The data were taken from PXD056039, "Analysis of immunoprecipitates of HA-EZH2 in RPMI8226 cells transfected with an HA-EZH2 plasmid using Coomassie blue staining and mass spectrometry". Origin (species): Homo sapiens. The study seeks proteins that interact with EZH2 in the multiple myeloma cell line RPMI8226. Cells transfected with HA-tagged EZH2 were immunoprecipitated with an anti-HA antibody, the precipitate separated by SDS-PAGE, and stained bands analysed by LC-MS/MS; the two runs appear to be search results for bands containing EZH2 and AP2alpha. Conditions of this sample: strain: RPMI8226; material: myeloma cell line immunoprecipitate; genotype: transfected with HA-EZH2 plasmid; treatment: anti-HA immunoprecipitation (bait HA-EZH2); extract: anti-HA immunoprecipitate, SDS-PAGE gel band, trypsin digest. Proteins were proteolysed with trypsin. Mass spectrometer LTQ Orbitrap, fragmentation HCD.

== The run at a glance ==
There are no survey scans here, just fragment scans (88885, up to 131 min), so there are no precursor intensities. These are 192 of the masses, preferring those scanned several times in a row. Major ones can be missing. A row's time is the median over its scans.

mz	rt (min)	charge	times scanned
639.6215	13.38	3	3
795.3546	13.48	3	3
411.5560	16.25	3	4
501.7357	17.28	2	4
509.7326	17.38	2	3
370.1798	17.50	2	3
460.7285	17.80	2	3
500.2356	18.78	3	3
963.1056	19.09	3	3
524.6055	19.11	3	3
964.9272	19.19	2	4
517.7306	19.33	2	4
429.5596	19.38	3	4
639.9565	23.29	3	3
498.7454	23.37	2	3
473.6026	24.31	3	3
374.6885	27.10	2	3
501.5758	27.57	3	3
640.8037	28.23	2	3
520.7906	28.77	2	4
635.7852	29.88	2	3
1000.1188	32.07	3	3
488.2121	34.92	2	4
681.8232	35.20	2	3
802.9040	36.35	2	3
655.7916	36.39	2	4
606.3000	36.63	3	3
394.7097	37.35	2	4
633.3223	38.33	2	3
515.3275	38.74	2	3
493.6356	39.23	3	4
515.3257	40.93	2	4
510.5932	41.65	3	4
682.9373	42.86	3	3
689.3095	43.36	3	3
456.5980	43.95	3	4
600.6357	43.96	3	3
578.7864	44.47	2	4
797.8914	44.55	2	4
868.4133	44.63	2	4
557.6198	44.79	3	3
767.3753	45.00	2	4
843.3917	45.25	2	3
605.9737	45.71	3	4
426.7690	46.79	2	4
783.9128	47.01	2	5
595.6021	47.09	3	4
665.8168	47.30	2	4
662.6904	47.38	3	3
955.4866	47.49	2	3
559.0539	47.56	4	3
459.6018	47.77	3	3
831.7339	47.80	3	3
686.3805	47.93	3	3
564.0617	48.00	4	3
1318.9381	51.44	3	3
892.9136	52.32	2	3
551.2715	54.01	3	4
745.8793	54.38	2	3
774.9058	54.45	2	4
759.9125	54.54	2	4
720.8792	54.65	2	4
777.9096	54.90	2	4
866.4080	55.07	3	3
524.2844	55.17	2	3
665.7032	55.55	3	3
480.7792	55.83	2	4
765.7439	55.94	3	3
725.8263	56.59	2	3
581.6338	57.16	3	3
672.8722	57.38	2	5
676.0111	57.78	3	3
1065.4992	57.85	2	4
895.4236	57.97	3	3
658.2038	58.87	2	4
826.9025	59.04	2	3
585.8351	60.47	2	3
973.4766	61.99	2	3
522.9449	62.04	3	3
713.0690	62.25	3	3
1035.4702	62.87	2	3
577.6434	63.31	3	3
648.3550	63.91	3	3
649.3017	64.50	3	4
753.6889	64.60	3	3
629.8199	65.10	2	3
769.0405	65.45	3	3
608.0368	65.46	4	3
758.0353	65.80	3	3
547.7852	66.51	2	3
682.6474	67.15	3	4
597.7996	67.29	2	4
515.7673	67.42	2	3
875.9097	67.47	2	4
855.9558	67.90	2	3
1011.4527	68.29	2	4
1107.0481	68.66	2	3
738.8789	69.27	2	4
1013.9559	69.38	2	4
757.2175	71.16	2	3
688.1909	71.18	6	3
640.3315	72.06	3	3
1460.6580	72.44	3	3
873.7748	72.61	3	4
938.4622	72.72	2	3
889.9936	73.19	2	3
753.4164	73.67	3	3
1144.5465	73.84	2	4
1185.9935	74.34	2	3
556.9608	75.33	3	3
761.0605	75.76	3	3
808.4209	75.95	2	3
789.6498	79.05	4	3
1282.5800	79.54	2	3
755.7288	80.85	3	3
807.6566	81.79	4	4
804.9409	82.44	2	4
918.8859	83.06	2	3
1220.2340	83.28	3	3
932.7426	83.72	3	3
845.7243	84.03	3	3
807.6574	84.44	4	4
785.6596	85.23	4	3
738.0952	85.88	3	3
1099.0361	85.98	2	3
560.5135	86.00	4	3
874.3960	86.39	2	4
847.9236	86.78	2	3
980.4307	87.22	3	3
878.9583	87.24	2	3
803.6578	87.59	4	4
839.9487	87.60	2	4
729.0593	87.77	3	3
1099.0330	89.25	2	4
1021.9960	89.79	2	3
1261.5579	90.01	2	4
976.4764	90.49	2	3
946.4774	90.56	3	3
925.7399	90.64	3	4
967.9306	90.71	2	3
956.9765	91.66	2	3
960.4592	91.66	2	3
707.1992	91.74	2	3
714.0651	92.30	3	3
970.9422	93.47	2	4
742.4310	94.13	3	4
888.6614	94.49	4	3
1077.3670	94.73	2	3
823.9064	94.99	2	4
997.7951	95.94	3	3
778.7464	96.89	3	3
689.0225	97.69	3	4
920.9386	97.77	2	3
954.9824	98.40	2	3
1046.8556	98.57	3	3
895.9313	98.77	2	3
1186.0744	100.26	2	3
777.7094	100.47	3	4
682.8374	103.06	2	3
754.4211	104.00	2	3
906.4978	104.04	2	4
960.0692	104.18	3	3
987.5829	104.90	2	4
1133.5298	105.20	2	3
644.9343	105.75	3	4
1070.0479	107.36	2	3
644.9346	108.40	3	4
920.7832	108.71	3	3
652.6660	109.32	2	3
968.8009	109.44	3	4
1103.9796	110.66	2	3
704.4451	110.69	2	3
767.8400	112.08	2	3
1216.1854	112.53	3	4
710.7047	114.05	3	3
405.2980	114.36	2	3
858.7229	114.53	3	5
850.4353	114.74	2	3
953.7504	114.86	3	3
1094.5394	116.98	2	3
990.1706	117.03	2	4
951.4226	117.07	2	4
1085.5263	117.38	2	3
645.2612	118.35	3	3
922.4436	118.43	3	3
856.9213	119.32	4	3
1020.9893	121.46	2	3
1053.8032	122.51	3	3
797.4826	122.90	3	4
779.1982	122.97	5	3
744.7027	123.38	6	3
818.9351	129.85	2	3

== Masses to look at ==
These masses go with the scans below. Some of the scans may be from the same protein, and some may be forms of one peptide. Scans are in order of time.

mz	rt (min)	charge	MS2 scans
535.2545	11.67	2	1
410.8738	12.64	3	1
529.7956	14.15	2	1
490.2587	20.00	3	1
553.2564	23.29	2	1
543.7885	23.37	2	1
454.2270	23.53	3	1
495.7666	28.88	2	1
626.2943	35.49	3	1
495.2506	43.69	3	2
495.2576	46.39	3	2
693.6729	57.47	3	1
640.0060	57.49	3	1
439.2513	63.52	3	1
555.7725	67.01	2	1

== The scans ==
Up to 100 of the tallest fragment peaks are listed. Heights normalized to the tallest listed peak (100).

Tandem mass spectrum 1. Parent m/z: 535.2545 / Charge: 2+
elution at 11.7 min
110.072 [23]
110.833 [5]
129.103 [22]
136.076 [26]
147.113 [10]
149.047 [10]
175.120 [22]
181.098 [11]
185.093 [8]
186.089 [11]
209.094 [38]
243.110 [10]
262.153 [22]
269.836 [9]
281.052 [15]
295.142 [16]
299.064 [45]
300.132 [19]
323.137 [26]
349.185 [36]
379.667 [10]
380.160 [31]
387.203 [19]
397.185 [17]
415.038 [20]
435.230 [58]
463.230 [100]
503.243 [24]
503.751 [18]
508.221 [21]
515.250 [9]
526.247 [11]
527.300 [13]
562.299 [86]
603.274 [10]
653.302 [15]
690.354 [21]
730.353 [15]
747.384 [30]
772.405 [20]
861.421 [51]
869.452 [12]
Matches:
#1 (-17.03)-QPGGGQVNSSR (99%)
Identified fragments:
- 175.12: y(1)
- 181.10: a(2)
- 186.09: GQ internal
- 209.09: b(2)
- 243.11: GGQ internal
- 262.15: y(2)
- 295.14: a(4)
- 300.13: GGGQ internal
- 323.14: b(4)
- 349.19: y(3)
- 380.16: b(5)
- 397.19: PGGGQ internal
- 463.23: y(4)
- 508.22: b(6)
- 562.30: y(5)
- 690.35: y(6)
- 730.35: y(7)-NH3
- 747.38: y(7)
- 861.42: y(9)

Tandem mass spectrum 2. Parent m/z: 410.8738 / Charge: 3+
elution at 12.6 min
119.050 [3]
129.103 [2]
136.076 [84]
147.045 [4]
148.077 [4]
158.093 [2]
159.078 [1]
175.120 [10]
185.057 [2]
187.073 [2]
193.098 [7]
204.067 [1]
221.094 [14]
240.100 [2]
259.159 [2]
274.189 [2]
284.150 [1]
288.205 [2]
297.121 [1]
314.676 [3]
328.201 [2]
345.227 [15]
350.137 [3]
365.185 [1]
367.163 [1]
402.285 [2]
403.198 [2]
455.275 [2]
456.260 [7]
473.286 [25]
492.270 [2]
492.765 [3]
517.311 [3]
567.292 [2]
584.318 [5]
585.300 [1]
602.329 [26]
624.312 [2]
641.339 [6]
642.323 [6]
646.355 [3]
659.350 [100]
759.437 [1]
Matches:
#1 DNQNLEDKVR (90%)
Identified fragments:
- 158.09: y(1)-NH3
- 175.12: y(1)
- 259.16: y(4)^2
- 274.19: y(2)
- 314.68: y(5)-H2O^2
- 402.29: y(3)
- 492.27: y(8)-H2O^2
- 492.77: y(8)-NH3^2
- 517.31: y(4)
- 646.36: y(5)
- 759.44: y(6)
Probably co-isolated: YGEQGLR (2+, m/z 411.71): b(2) 221.09, y(2) 288.21, y(3) 345.23, b(3) 350.14, y(4) 473.29, y(5) 602.33, y(6) 659.35

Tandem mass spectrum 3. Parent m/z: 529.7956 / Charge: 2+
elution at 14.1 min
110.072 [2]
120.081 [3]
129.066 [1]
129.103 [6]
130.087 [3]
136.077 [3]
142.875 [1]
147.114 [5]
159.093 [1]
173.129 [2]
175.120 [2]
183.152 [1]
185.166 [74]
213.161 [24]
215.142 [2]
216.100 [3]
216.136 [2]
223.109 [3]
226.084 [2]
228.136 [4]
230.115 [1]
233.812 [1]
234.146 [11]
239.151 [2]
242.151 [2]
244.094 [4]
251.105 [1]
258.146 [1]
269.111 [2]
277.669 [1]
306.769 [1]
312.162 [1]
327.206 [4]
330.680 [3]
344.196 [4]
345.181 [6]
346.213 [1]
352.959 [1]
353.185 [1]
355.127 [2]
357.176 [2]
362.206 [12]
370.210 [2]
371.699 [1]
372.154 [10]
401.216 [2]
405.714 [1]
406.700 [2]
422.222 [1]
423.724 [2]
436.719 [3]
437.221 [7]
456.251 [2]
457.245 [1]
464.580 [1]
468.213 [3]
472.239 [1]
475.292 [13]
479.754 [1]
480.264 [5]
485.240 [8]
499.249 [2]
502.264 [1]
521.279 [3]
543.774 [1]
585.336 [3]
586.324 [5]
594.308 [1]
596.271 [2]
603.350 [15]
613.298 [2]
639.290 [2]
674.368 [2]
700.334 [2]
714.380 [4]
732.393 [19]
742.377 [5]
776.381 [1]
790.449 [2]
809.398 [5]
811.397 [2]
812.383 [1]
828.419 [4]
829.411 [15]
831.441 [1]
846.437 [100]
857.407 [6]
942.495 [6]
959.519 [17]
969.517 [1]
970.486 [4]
Matches:
#1 VLNEQLQSK (99%)
Identified fragments:
- 129.10: y(1)-H2O
- 130.09: y(1)-NH3
- 147.11: y(1)
- 185.17: a(2)
- 213.16: b(2)
- 216.10: QS internal
- 216.14: y(2)-H2O
- 226.08: NE-H2O internal
- 228.14: LN internal
- 234.15: y(2)
- 242.15: QL internal
- 244.09: NE internal
- 327.21: b(3)
- 344.20: y(3)-H2O
- 345.18: y(3)-NH3
- 357.18: LNE internal
- 362.21: y(3)
- 370.21: QLQ internal
- 372.15: NEQ internal
- 423.72: y(7)^2
- 456.25: b(4)
- 457.25: QLQS internal
- 475.29: y(4)
- 480.26: y(8)^2
- 485.24: LNEQ internal
- 585.34: y(5)-H2O
- 586.32: y(5)-NH3
- 603.35: y(5)
- 714.38: y(6)-H2O
- 732.39: y(6)
- 828.42: y(7)-H2O
- 829.41: y(7)-NH3
- 846.44: y(7)
- 942.50: y(8)-NH3
- 959.52: y(8)

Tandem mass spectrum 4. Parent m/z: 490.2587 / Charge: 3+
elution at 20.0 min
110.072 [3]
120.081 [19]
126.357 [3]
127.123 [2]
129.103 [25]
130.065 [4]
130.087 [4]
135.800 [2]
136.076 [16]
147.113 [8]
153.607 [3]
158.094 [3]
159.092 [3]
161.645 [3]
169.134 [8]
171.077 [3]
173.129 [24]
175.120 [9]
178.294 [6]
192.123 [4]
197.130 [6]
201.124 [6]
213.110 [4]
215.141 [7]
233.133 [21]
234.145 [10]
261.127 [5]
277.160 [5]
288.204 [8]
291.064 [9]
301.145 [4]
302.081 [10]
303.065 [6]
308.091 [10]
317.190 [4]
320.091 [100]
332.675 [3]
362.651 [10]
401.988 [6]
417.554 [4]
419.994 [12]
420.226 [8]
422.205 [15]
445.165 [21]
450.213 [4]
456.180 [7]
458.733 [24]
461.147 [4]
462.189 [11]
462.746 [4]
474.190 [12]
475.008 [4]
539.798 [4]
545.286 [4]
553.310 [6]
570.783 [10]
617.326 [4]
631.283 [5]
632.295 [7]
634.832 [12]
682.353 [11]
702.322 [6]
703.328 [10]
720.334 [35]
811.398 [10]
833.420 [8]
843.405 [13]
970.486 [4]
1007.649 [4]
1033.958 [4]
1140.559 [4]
Matches:
#1 SLKTDIEESKYR (99%)
Identified fragments:
- 136.08: Imm-Y
- 158.09: y(1)-NH3
- 173.13: a(2)
- 175.12: y(1)
- 201.12: b(2)
- 277.16: y(4)^2
- 332.68: y(5)-H2O^2
- 458.73: b(8)^2
- 462.75: y(7)^2
- 553.31: y(4)
- 570.78: y(9)^2
- 634.83: y(10)^2
- 682.35: y(5)
- 811.40: y(6)
- 1140.56: y(9)

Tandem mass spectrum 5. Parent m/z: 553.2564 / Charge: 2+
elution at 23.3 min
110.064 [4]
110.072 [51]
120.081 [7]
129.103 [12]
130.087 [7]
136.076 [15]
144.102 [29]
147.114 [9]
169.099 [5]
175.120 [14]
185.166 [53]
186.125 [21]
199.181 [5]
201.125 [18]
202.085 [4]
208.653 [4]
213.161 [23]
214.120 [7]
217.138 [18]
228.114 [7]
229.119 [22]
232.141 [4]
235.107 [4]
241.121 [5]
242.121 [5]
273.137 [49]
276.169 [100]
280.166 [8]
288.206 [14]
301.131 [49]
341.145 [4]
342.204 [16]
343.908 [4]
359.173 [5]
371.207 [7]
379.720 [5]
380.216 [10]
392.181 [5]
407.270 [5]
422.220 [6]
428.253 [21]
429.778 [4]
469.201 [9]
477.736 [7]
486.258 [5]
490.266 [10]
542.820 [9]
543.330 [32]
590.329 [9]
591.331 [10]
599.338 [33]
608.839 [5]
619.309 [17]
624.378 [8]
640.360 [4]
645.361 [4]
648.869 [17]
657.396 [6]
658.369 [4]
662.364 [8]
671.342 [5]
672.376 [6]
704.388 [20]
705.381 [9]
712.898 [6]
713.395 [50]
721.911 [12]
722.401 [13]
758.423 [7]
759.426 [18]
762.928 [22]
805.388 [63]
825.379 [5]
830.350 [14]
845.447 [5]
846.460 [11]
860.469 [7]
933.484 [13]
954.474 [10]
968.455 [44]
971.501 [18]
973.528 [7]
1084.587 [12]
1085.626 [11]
Matches:
#1 HYWEVDTR (99%)
Identified fragments:
- 110.07: Imm-H
- 136.08: Imm-Y
- 175.12: y(1)
- 273.14: a(2)
- 276.17: y(2)
- 301.13: b(2)
- 469.20: b(3)-H2O
- 490.27: y(4)
- 619.31: y(5)
- 805.39: y(6)
- 830.35: b(6)
- 968.46: y(7)

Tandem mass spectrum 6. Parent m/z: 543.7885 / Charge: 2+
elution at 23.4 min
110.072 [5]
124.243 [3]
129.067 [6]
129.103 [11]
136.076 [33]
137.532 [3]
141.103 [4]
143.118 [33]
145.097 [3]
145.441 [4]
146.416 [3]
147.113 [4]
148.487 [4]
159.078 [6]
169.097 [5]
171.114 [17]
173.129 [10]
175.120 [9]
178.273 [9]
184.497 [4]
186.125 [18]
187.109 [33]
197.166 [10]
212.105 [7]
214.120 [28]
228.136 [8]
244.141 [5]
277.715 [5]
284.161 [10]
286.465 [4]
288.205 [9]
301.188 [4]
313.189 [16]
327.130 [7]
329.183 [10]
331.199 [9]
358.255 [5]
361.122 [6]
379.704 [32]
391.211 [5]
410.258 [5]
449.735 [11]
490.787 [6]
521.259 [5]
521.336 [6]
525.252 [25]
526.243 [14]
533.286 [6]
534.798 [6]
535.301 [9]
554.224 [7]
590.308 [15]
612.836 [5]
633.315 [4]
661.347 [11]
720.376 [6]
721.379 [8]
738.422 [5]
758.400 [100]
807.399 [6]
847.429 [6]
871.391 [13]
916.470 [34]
Matches:
#1 AVGTPAGGGFPR (99%)
Identified fragments:
- 143.12: a(2)
- 171.11: b(2)
- 175.12: y(1)
- 228.14: b(3)
- 301.19: a(4)
- 329.18: b(4)
- 379.70: y(8)^2
- 449.74: y(10)-H2O^2
- 533.29: y(5)
- 590.31: y(6)
- 661.35: y(7)
- 758.40: y(8)
- 916.47: y(10)

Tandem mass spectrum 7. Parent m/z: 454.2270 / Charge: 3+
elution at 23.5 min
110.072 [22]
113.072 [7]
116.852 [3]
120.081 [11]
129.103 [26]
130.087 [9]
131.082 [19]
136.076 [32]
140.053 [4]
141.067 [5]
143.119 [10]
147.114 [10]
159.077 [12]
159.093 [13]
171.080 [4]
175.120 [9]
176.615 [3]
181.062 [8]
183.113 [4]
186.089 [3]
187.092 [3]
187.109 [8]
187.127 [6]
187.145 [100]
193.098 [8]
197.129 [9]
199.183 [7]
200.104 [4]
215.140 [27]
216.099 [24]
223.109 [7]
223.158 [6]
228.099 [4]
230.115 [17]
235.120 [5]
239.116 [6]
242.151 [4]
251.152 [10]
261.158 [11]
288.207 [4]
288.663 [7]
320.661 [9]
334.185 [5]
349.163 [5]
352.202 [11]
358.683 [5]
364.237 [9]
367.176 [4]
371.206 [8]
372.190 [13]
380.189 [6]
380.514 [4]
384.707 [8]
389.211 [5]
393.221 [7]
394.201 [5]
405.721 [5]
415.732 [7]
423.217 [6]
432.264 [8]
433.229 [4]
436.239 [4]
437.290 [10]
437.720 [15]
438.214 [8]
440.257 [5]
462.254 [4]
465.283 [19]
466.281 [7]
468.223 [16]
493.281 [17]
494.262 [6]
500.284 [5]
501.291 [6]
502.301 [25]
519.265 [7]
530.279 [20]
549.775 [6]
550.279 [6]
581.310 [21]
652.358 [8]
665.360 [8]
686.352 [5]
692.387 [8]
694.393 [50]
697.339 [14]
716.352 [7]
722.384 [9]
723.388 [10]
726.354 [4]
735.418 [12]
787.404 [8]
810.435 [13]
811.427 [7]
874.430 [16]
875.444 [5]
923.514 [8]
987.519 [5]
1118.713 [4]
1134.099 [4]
Matches:
#1 GTSQLSAWHM(+15.99)VK (99%)
Identified fragments:
- 110.07: Imm-H
- 129.10: y(1)-H2O
- 130.09: y(1)-NH3
- 131.08: a(2)
- 141.07: b(2)-H2O
- 147.11: y(1)
- 159.08: b(2)
- 159.09: Imm-W
- 228.10: b(3)-H2O
- 358.68: y(5)^2
- 393.22: y(3)
- 394.20: y(6)^2
- 405.72: y(7)-CH4SO^2
- 437.72: y(7)^2
- 466.28: y(4)-CH4SO
- 494.26: y(8)^2
- 530.28: y(4)
- 549.78: y(9)-NH3^2
- 550.28: y(9)-NH3^2+i
- 652.36: y(5)-CH4SO
- 716.35: y(5)
- 787.40: y(6)
- 810.44: y(7)-CH4SO
- 874.43: y(7)
- 923.51: y(8)-CH4SO
- 987.52: y(8)

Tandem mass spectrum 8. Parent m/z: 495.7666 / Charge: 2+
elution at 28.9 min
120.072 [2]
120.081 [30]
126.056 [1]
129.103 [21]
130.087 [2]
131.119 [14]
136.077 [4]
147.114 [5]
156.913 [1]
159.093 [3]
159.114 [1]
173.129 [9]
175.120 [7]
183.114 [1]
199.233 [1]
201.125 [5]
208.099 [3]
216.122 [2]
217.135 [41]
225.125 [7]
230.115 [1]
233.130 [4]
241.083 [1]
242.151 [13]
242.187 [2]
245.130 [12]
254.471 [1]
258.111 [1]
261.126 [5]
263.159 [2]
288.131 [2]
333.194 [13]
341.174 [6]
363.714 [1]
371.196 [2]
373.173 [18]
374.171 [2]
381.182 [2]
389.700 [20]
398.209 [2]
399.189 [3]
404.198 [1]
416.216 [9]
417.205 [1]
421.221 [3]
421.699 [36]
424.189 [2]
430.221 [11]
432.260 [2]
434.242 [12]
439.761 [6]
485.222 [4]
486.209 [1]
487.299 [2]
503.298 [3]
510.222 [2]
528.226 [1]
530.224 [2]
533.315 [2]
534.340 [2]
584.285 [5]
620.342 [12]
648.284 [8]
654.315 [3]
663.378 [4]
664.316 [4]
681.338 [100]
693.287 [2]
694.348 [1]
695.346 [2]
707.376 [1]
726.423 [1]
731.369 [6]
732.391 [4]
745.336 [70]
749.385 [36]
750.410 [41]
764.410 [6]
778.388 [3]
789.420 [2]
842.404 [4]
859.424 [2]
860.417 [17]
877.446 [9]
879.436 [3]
Matches:
#1 LQESVTWK (99%)
Identified fragments:
- 129.10: y(1)-H2O
- 130.09: y(1)-NH3
- 147.11: y(1)
- 159.09: Imm-W
- 225.13: b(2)-NH3
- 242.15: b(2)
- 333.19: y(2)
- 371.20: b(3)
- 430.22: y(7)-H2O^2
- 434.24: y(3)
- 533.32: y(4)
- 620.34: y(5)
- 749.39: y(6)
- 860.42: y(7)-NH3
- 877.45: y(7)
Probably co-isolated: LDGGFAAVSR (2+, m/z 496.76): y(1) 175.12, y(4) 432.26, y(5) 503.30, y(8) 764.41, y(9) 879.44

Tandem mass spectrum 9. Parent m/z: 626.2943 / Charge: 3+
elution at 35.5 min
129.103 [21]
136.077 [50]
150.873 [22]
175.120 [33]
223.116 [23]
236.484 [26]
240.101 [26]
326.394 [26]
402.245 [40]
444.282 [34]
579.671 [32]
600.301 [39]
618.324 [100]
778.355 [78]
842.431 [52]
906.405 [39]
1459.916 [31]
Matches:
#1 NKIDELEEQC(+57.02)SEINR (98%)
Identified fragments:
- 175.12: y(1)
- 402.25: y(3)
- 600.30: b(5)
- 618.32: y(5)
- 778.36: y(6)
- 842.43: b(7)
- 906.41: y(7)

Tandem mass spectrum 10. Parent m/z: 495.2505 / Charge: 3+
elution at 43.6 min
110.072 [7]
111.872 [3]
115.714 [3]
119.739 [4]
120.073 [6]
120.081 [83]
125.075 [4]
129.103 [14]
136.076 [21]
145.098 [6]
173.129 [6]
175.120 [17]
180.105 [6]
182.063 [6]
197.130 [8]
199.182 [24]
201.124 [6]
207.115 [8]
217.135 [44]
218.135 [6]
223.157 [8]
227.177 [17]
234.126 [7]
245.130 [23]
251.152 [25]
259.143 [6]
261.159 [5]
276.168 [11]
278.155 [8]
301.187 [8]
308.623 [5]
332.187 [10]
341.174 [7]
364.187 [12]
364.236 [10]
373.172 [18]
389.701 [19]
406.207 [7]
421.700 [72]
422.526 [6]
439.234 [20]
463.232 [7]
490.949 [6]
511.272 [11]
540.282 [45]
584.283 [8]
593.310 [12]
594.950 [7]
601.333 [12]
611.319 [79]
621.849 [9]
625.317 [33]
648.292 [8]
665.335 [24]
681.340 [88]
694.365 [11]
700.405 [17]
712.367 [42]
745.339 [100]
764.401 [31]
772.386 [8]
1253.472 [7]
Matches:
#1 LHLM(+15.99)NFTATYTR (99%)
Identified fragments:
- 110.07: Imm-H
- 120.08: Imm-F
- 136.08: Imm-Y
- 175.12: y(1)
- 223.16: a(2)
- 251.15: b(2)
- 259.14: y(2)-NH3
- 276.17: y(2)
- 364.24: b(3)
- 439.23: y(3)
- 511.27: b(4)
- 540.28: y(4)
- 593.31: y(5)-H2O
- 611.32: y(5)
- 625.32: b(5)
- 712.37: y(6)
- 772.39: b(6)

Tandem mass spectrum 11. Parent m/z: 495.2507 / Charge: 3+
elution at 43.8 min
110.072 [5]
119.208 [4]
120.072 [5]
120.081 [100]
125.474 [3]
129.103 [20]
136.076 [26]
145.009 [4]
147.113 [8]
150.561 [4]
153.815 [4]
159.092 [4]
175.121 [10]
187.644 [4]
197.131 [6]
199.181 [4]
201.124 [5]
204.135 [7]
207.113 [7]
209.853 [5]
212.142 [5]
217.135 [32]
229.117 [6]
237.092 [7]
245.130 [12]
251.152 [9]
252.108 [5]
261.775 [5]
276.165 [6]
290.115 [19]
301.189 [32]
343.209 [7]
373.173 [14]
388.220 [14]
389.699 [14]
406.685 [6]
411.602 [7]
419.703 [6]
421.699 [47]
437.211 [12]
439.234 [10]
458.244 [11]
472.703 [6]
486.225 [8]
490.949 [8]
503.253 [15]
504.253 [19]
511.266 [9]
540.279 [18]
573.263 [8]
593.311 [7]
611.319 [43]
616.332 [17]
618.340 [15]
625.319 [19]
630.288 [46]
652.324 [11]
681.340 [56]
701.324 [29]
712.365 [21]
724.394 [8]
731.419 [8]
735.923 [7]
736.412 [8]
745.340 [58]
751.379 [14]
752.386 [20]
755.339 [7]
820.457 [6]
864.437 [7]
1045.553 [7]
Same precursor as scan 10 and at about the same time. The peaks in common include that scan's b(4), b(5), y(1), y(2), y(3), y(4), y(5) and y(6).
Matches:
#1 LHLM(+15.99)NFTATYTR (99%)
Identified fragments:
- 110.07: Imm-H
- 120.08: Imm-F
- 136.08: Imm-Y
- 175.12: y(1)
- 251.15: b(2)
- 276.17: y(2)
- 421.70: y(7)-NH3^2
- 437.21: b(7)^2
- 439.23: y(3)
- 511.27: b(4)
- 540.28: y(4)
- 593.31: y(5)-H2O
- 611.32: y(5)
- 625.32: b(5)
- 712.37: y(6)

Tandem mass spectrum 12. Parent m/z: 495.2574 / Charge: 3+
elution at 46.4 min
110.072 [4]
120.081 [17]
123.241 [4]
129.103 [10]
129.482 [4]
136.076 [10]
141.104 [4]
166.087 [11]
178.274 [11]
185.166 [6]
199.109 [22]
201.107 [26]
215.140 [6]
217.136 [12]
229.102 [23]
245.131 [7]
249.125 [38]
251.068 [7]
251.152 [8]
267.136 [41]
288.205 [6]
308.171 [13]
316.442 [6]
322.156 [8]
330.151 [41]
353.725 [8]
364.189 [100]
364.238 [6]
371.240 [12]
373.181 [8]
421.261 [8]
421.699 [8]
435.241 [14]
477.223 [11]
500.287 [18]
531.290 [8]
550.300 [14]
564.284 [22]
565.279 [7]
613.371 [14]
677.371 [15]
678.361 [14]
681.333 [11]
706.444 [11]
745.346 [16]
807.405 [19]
Matches:
#1 IHGLEQELELM(+15.99)R (99%)
Identified fragments:
- 110.07: Imm-H
- 251.15: b(2)
- 308.17: b(3)
- 322.16: y(2)
- 371.24: y(3)-CH4SO
- 421.26: b(4)
- 435.24: y(3)
- 500.29: y(4)-CH4SO
- 550.30: b(5)
- 564.28: y(4)
- 613.37: y(5)-CH4SO
- 677.37: y(5)
- 678.36: b(6)
- 807.41: b(7)

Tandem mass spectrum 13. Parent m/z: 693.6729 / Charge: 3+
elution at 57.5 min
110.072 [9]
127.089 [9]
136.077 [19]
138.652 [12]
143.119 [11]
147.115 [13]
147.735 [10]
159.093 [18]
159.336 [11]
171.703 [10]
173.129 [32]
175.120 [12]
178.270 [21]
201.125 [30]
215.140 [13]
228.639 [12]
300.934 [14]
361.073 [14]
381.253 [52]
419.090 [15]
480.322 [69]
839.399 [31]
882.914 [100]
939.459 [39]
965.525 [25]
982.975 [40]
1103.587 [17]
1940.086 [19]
Matches:
#1 LSISSDNMQHAYWELKR selected as M+1 (90%)
Identified fragments:
- 110.07: Imm-H
- 136.08: Imm-Y
- 159.09: Imm-W
- 173.13: a(2)
- 175.12: y(1)
- 201.13: b(2)
- 839.40: y(13)^2
- 882.91: y(14)^2
- 939.46: y(15)^2
- 965.53: y(7)
- 982.98: y(16)^2

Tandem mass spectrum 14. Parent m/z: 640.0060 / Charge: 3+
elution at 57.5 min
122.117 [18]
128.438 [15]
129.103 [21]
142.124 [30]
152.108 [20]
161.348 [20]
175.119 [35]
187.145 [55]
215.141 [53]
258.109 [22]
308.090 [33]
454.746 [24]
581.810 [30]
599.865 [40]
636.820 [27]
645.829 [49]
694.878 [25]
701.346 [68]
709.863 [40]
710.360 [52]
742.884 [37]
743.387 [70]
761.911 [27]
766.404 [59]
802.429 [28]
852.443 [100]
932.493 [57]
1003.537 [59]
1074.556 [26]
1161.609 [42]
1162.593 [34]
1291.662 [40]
Matches:
#1 LTTALQESAASVEQWKR (99%)
Identified fragments:
- 152.11: y(2)^2
- 175.12: y(1)
- 187.15: a(2)
- 215.14: b(2)
- 258.11: QE internal
- 636.82: y(11)-H2O^2
- 645.83: y(11)^2
- 701.35: y(12)-NH3^2
- 709.86: y(12)^2
- 710.36: y(12)^2+i
- 766.40: y(13)^2
- 852.44: y(15)^2
- 932.49: y(7)
- 1003.54: y(8)
- 1074.56: y(9)
- 1161.61: y(10)

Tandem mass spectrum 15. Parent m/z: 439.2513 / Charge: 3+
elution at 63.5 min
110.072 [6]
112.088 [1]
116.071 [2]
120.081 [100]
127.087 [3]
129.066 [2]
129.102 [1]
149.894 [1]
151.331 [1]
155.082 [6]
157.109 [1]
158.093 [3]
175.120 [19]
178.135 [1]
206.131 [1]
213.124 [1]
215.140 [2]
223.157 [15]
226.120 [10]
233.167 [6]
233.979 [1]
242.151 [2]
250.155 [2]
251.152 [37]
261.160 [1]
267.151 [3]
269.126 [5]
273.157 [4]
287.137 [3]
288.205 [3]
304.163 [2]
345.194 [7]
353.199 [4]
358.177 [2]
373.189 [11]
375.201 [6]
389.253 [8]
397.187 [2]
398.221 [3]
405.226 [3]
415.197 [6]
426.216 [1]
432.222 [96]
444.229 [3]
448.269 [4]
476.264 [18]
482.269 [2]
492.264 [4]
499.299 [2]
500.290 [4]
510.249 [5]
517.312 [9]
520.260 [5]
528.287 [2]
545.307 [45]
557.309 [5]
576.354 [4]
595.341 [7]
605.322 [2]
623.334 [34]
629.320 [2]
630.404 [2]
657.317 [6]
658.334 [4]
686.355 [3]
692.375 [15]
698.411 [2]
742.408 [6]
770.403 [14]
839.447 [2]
Matches:
#1 KWEIELQTLR (90%)
Identified fragments:
- 112.09: Imm-R-NH3
- 157.11: y(1)-H2O
- 158.09: b(2)^2
- 175.12: y(1)
- 250.16: y(4)-H2O^2
- 288.21: y(2)
- 389.25: y(3)
- 426.22: b(3)-H2O
- 444.23: b(3)
- 499.30: y(4)-H2O
- 500.29: y(4)-NH3
- 517.31: y(4)
- 557.31: b(4)
- 630.40: y(5)
- 686.36: b(5)
- 742.41: y(6)-NH3
Probably co-isolated: HLPGAFFLGAER (3+, m/z 438.90): b(2) 251.15, y(2) 304.16, y(3) 375.20, b(4) 405.23, y(4) 432.22, b(5) 476.26, y(5) 545.31, b(6) 623.33, y(6) 692.38, b(7) 770.40, y(7) 839.45

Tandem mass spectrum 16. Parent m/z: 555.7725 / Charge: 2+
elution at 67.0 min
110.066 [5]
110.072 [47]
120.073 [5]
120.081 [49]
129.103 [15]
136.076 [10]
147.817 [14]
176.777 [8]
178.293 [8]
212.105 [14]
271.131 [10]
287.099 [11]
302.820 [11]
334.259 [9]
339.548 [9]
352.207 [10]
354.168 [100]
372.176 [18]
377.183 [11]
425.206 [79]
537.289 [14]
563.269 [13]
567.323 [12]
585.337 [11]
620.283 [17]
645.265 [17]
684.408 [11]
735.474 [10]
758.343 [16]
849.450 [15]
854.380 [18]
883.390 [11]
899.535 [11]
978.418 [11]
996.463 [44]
Matches: unknown

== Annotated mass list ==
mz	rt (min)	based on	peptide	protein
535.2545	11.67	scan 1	(-17.03)-QPGGGQVNSSR	ZFP36L1
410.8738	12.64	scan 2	DNQNLEDKVR	HOMER2
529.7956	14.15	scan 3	VLNEQLQSK	AZI2
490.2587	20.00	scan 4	SLKTDIEESKYR	HOMER2
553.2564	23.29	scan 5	HYWEVDTR	RNF135
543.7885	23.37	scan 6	AVGTPAGGGFPR	ZFP36L1
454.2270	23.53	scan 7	GTSQLSAWHM(+15.99)VK	RNF135
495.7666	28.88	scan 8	LQESVTWK	RNF135
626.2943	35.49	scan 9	NKIDELEEQC(+57.02)SEINR	HOMER2
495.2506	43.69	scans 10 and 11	LHLM(+15.99)NFTATYTR	AZI2
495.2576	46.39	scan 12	IHGLEQELELM(+15.99)R	AZI2
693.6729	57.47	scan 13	LSISSDNMQHAYWELKR selected as M+1	AZI2
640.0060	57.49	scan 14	LTTALQESAASVEQWKR	HOMER2
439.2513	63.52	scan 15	KWEIELQTLR	HOMER2
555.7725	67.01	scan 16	unknown	-

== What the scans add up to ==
- Scans 1 and 6: 2 peptides of mRNA decay activator protein ZFP36L1 (ZFP36L1, Q07352). These scans cover residues 40-51 and 104-114 of its 338 residues.
- Scans 2, 4, 9, 14 and 15: 5 peptides of Homer protein homolog 2 (HOMER2, Q9NSB8). These scans cover residues 182-191, 197-213, 227-241 and 297-318 of its 354 residues.
- Scans 3, 10, 11, 12 and 13: 4 peptides of 5-azacytidine-induced protein 2 (AZI2, Q9H6S1). These scans cover residues 123-131, 169-180, 212-228 and 273-284 of its 392 residues.
- Scans 5, 7 and 8: 3 peptides of E3 ubiquitin-protein ligase RNF135 (RNF135, Q8IUD6). These scans cover residues 211-218, 313-320 and 353-364 of its 432 residues.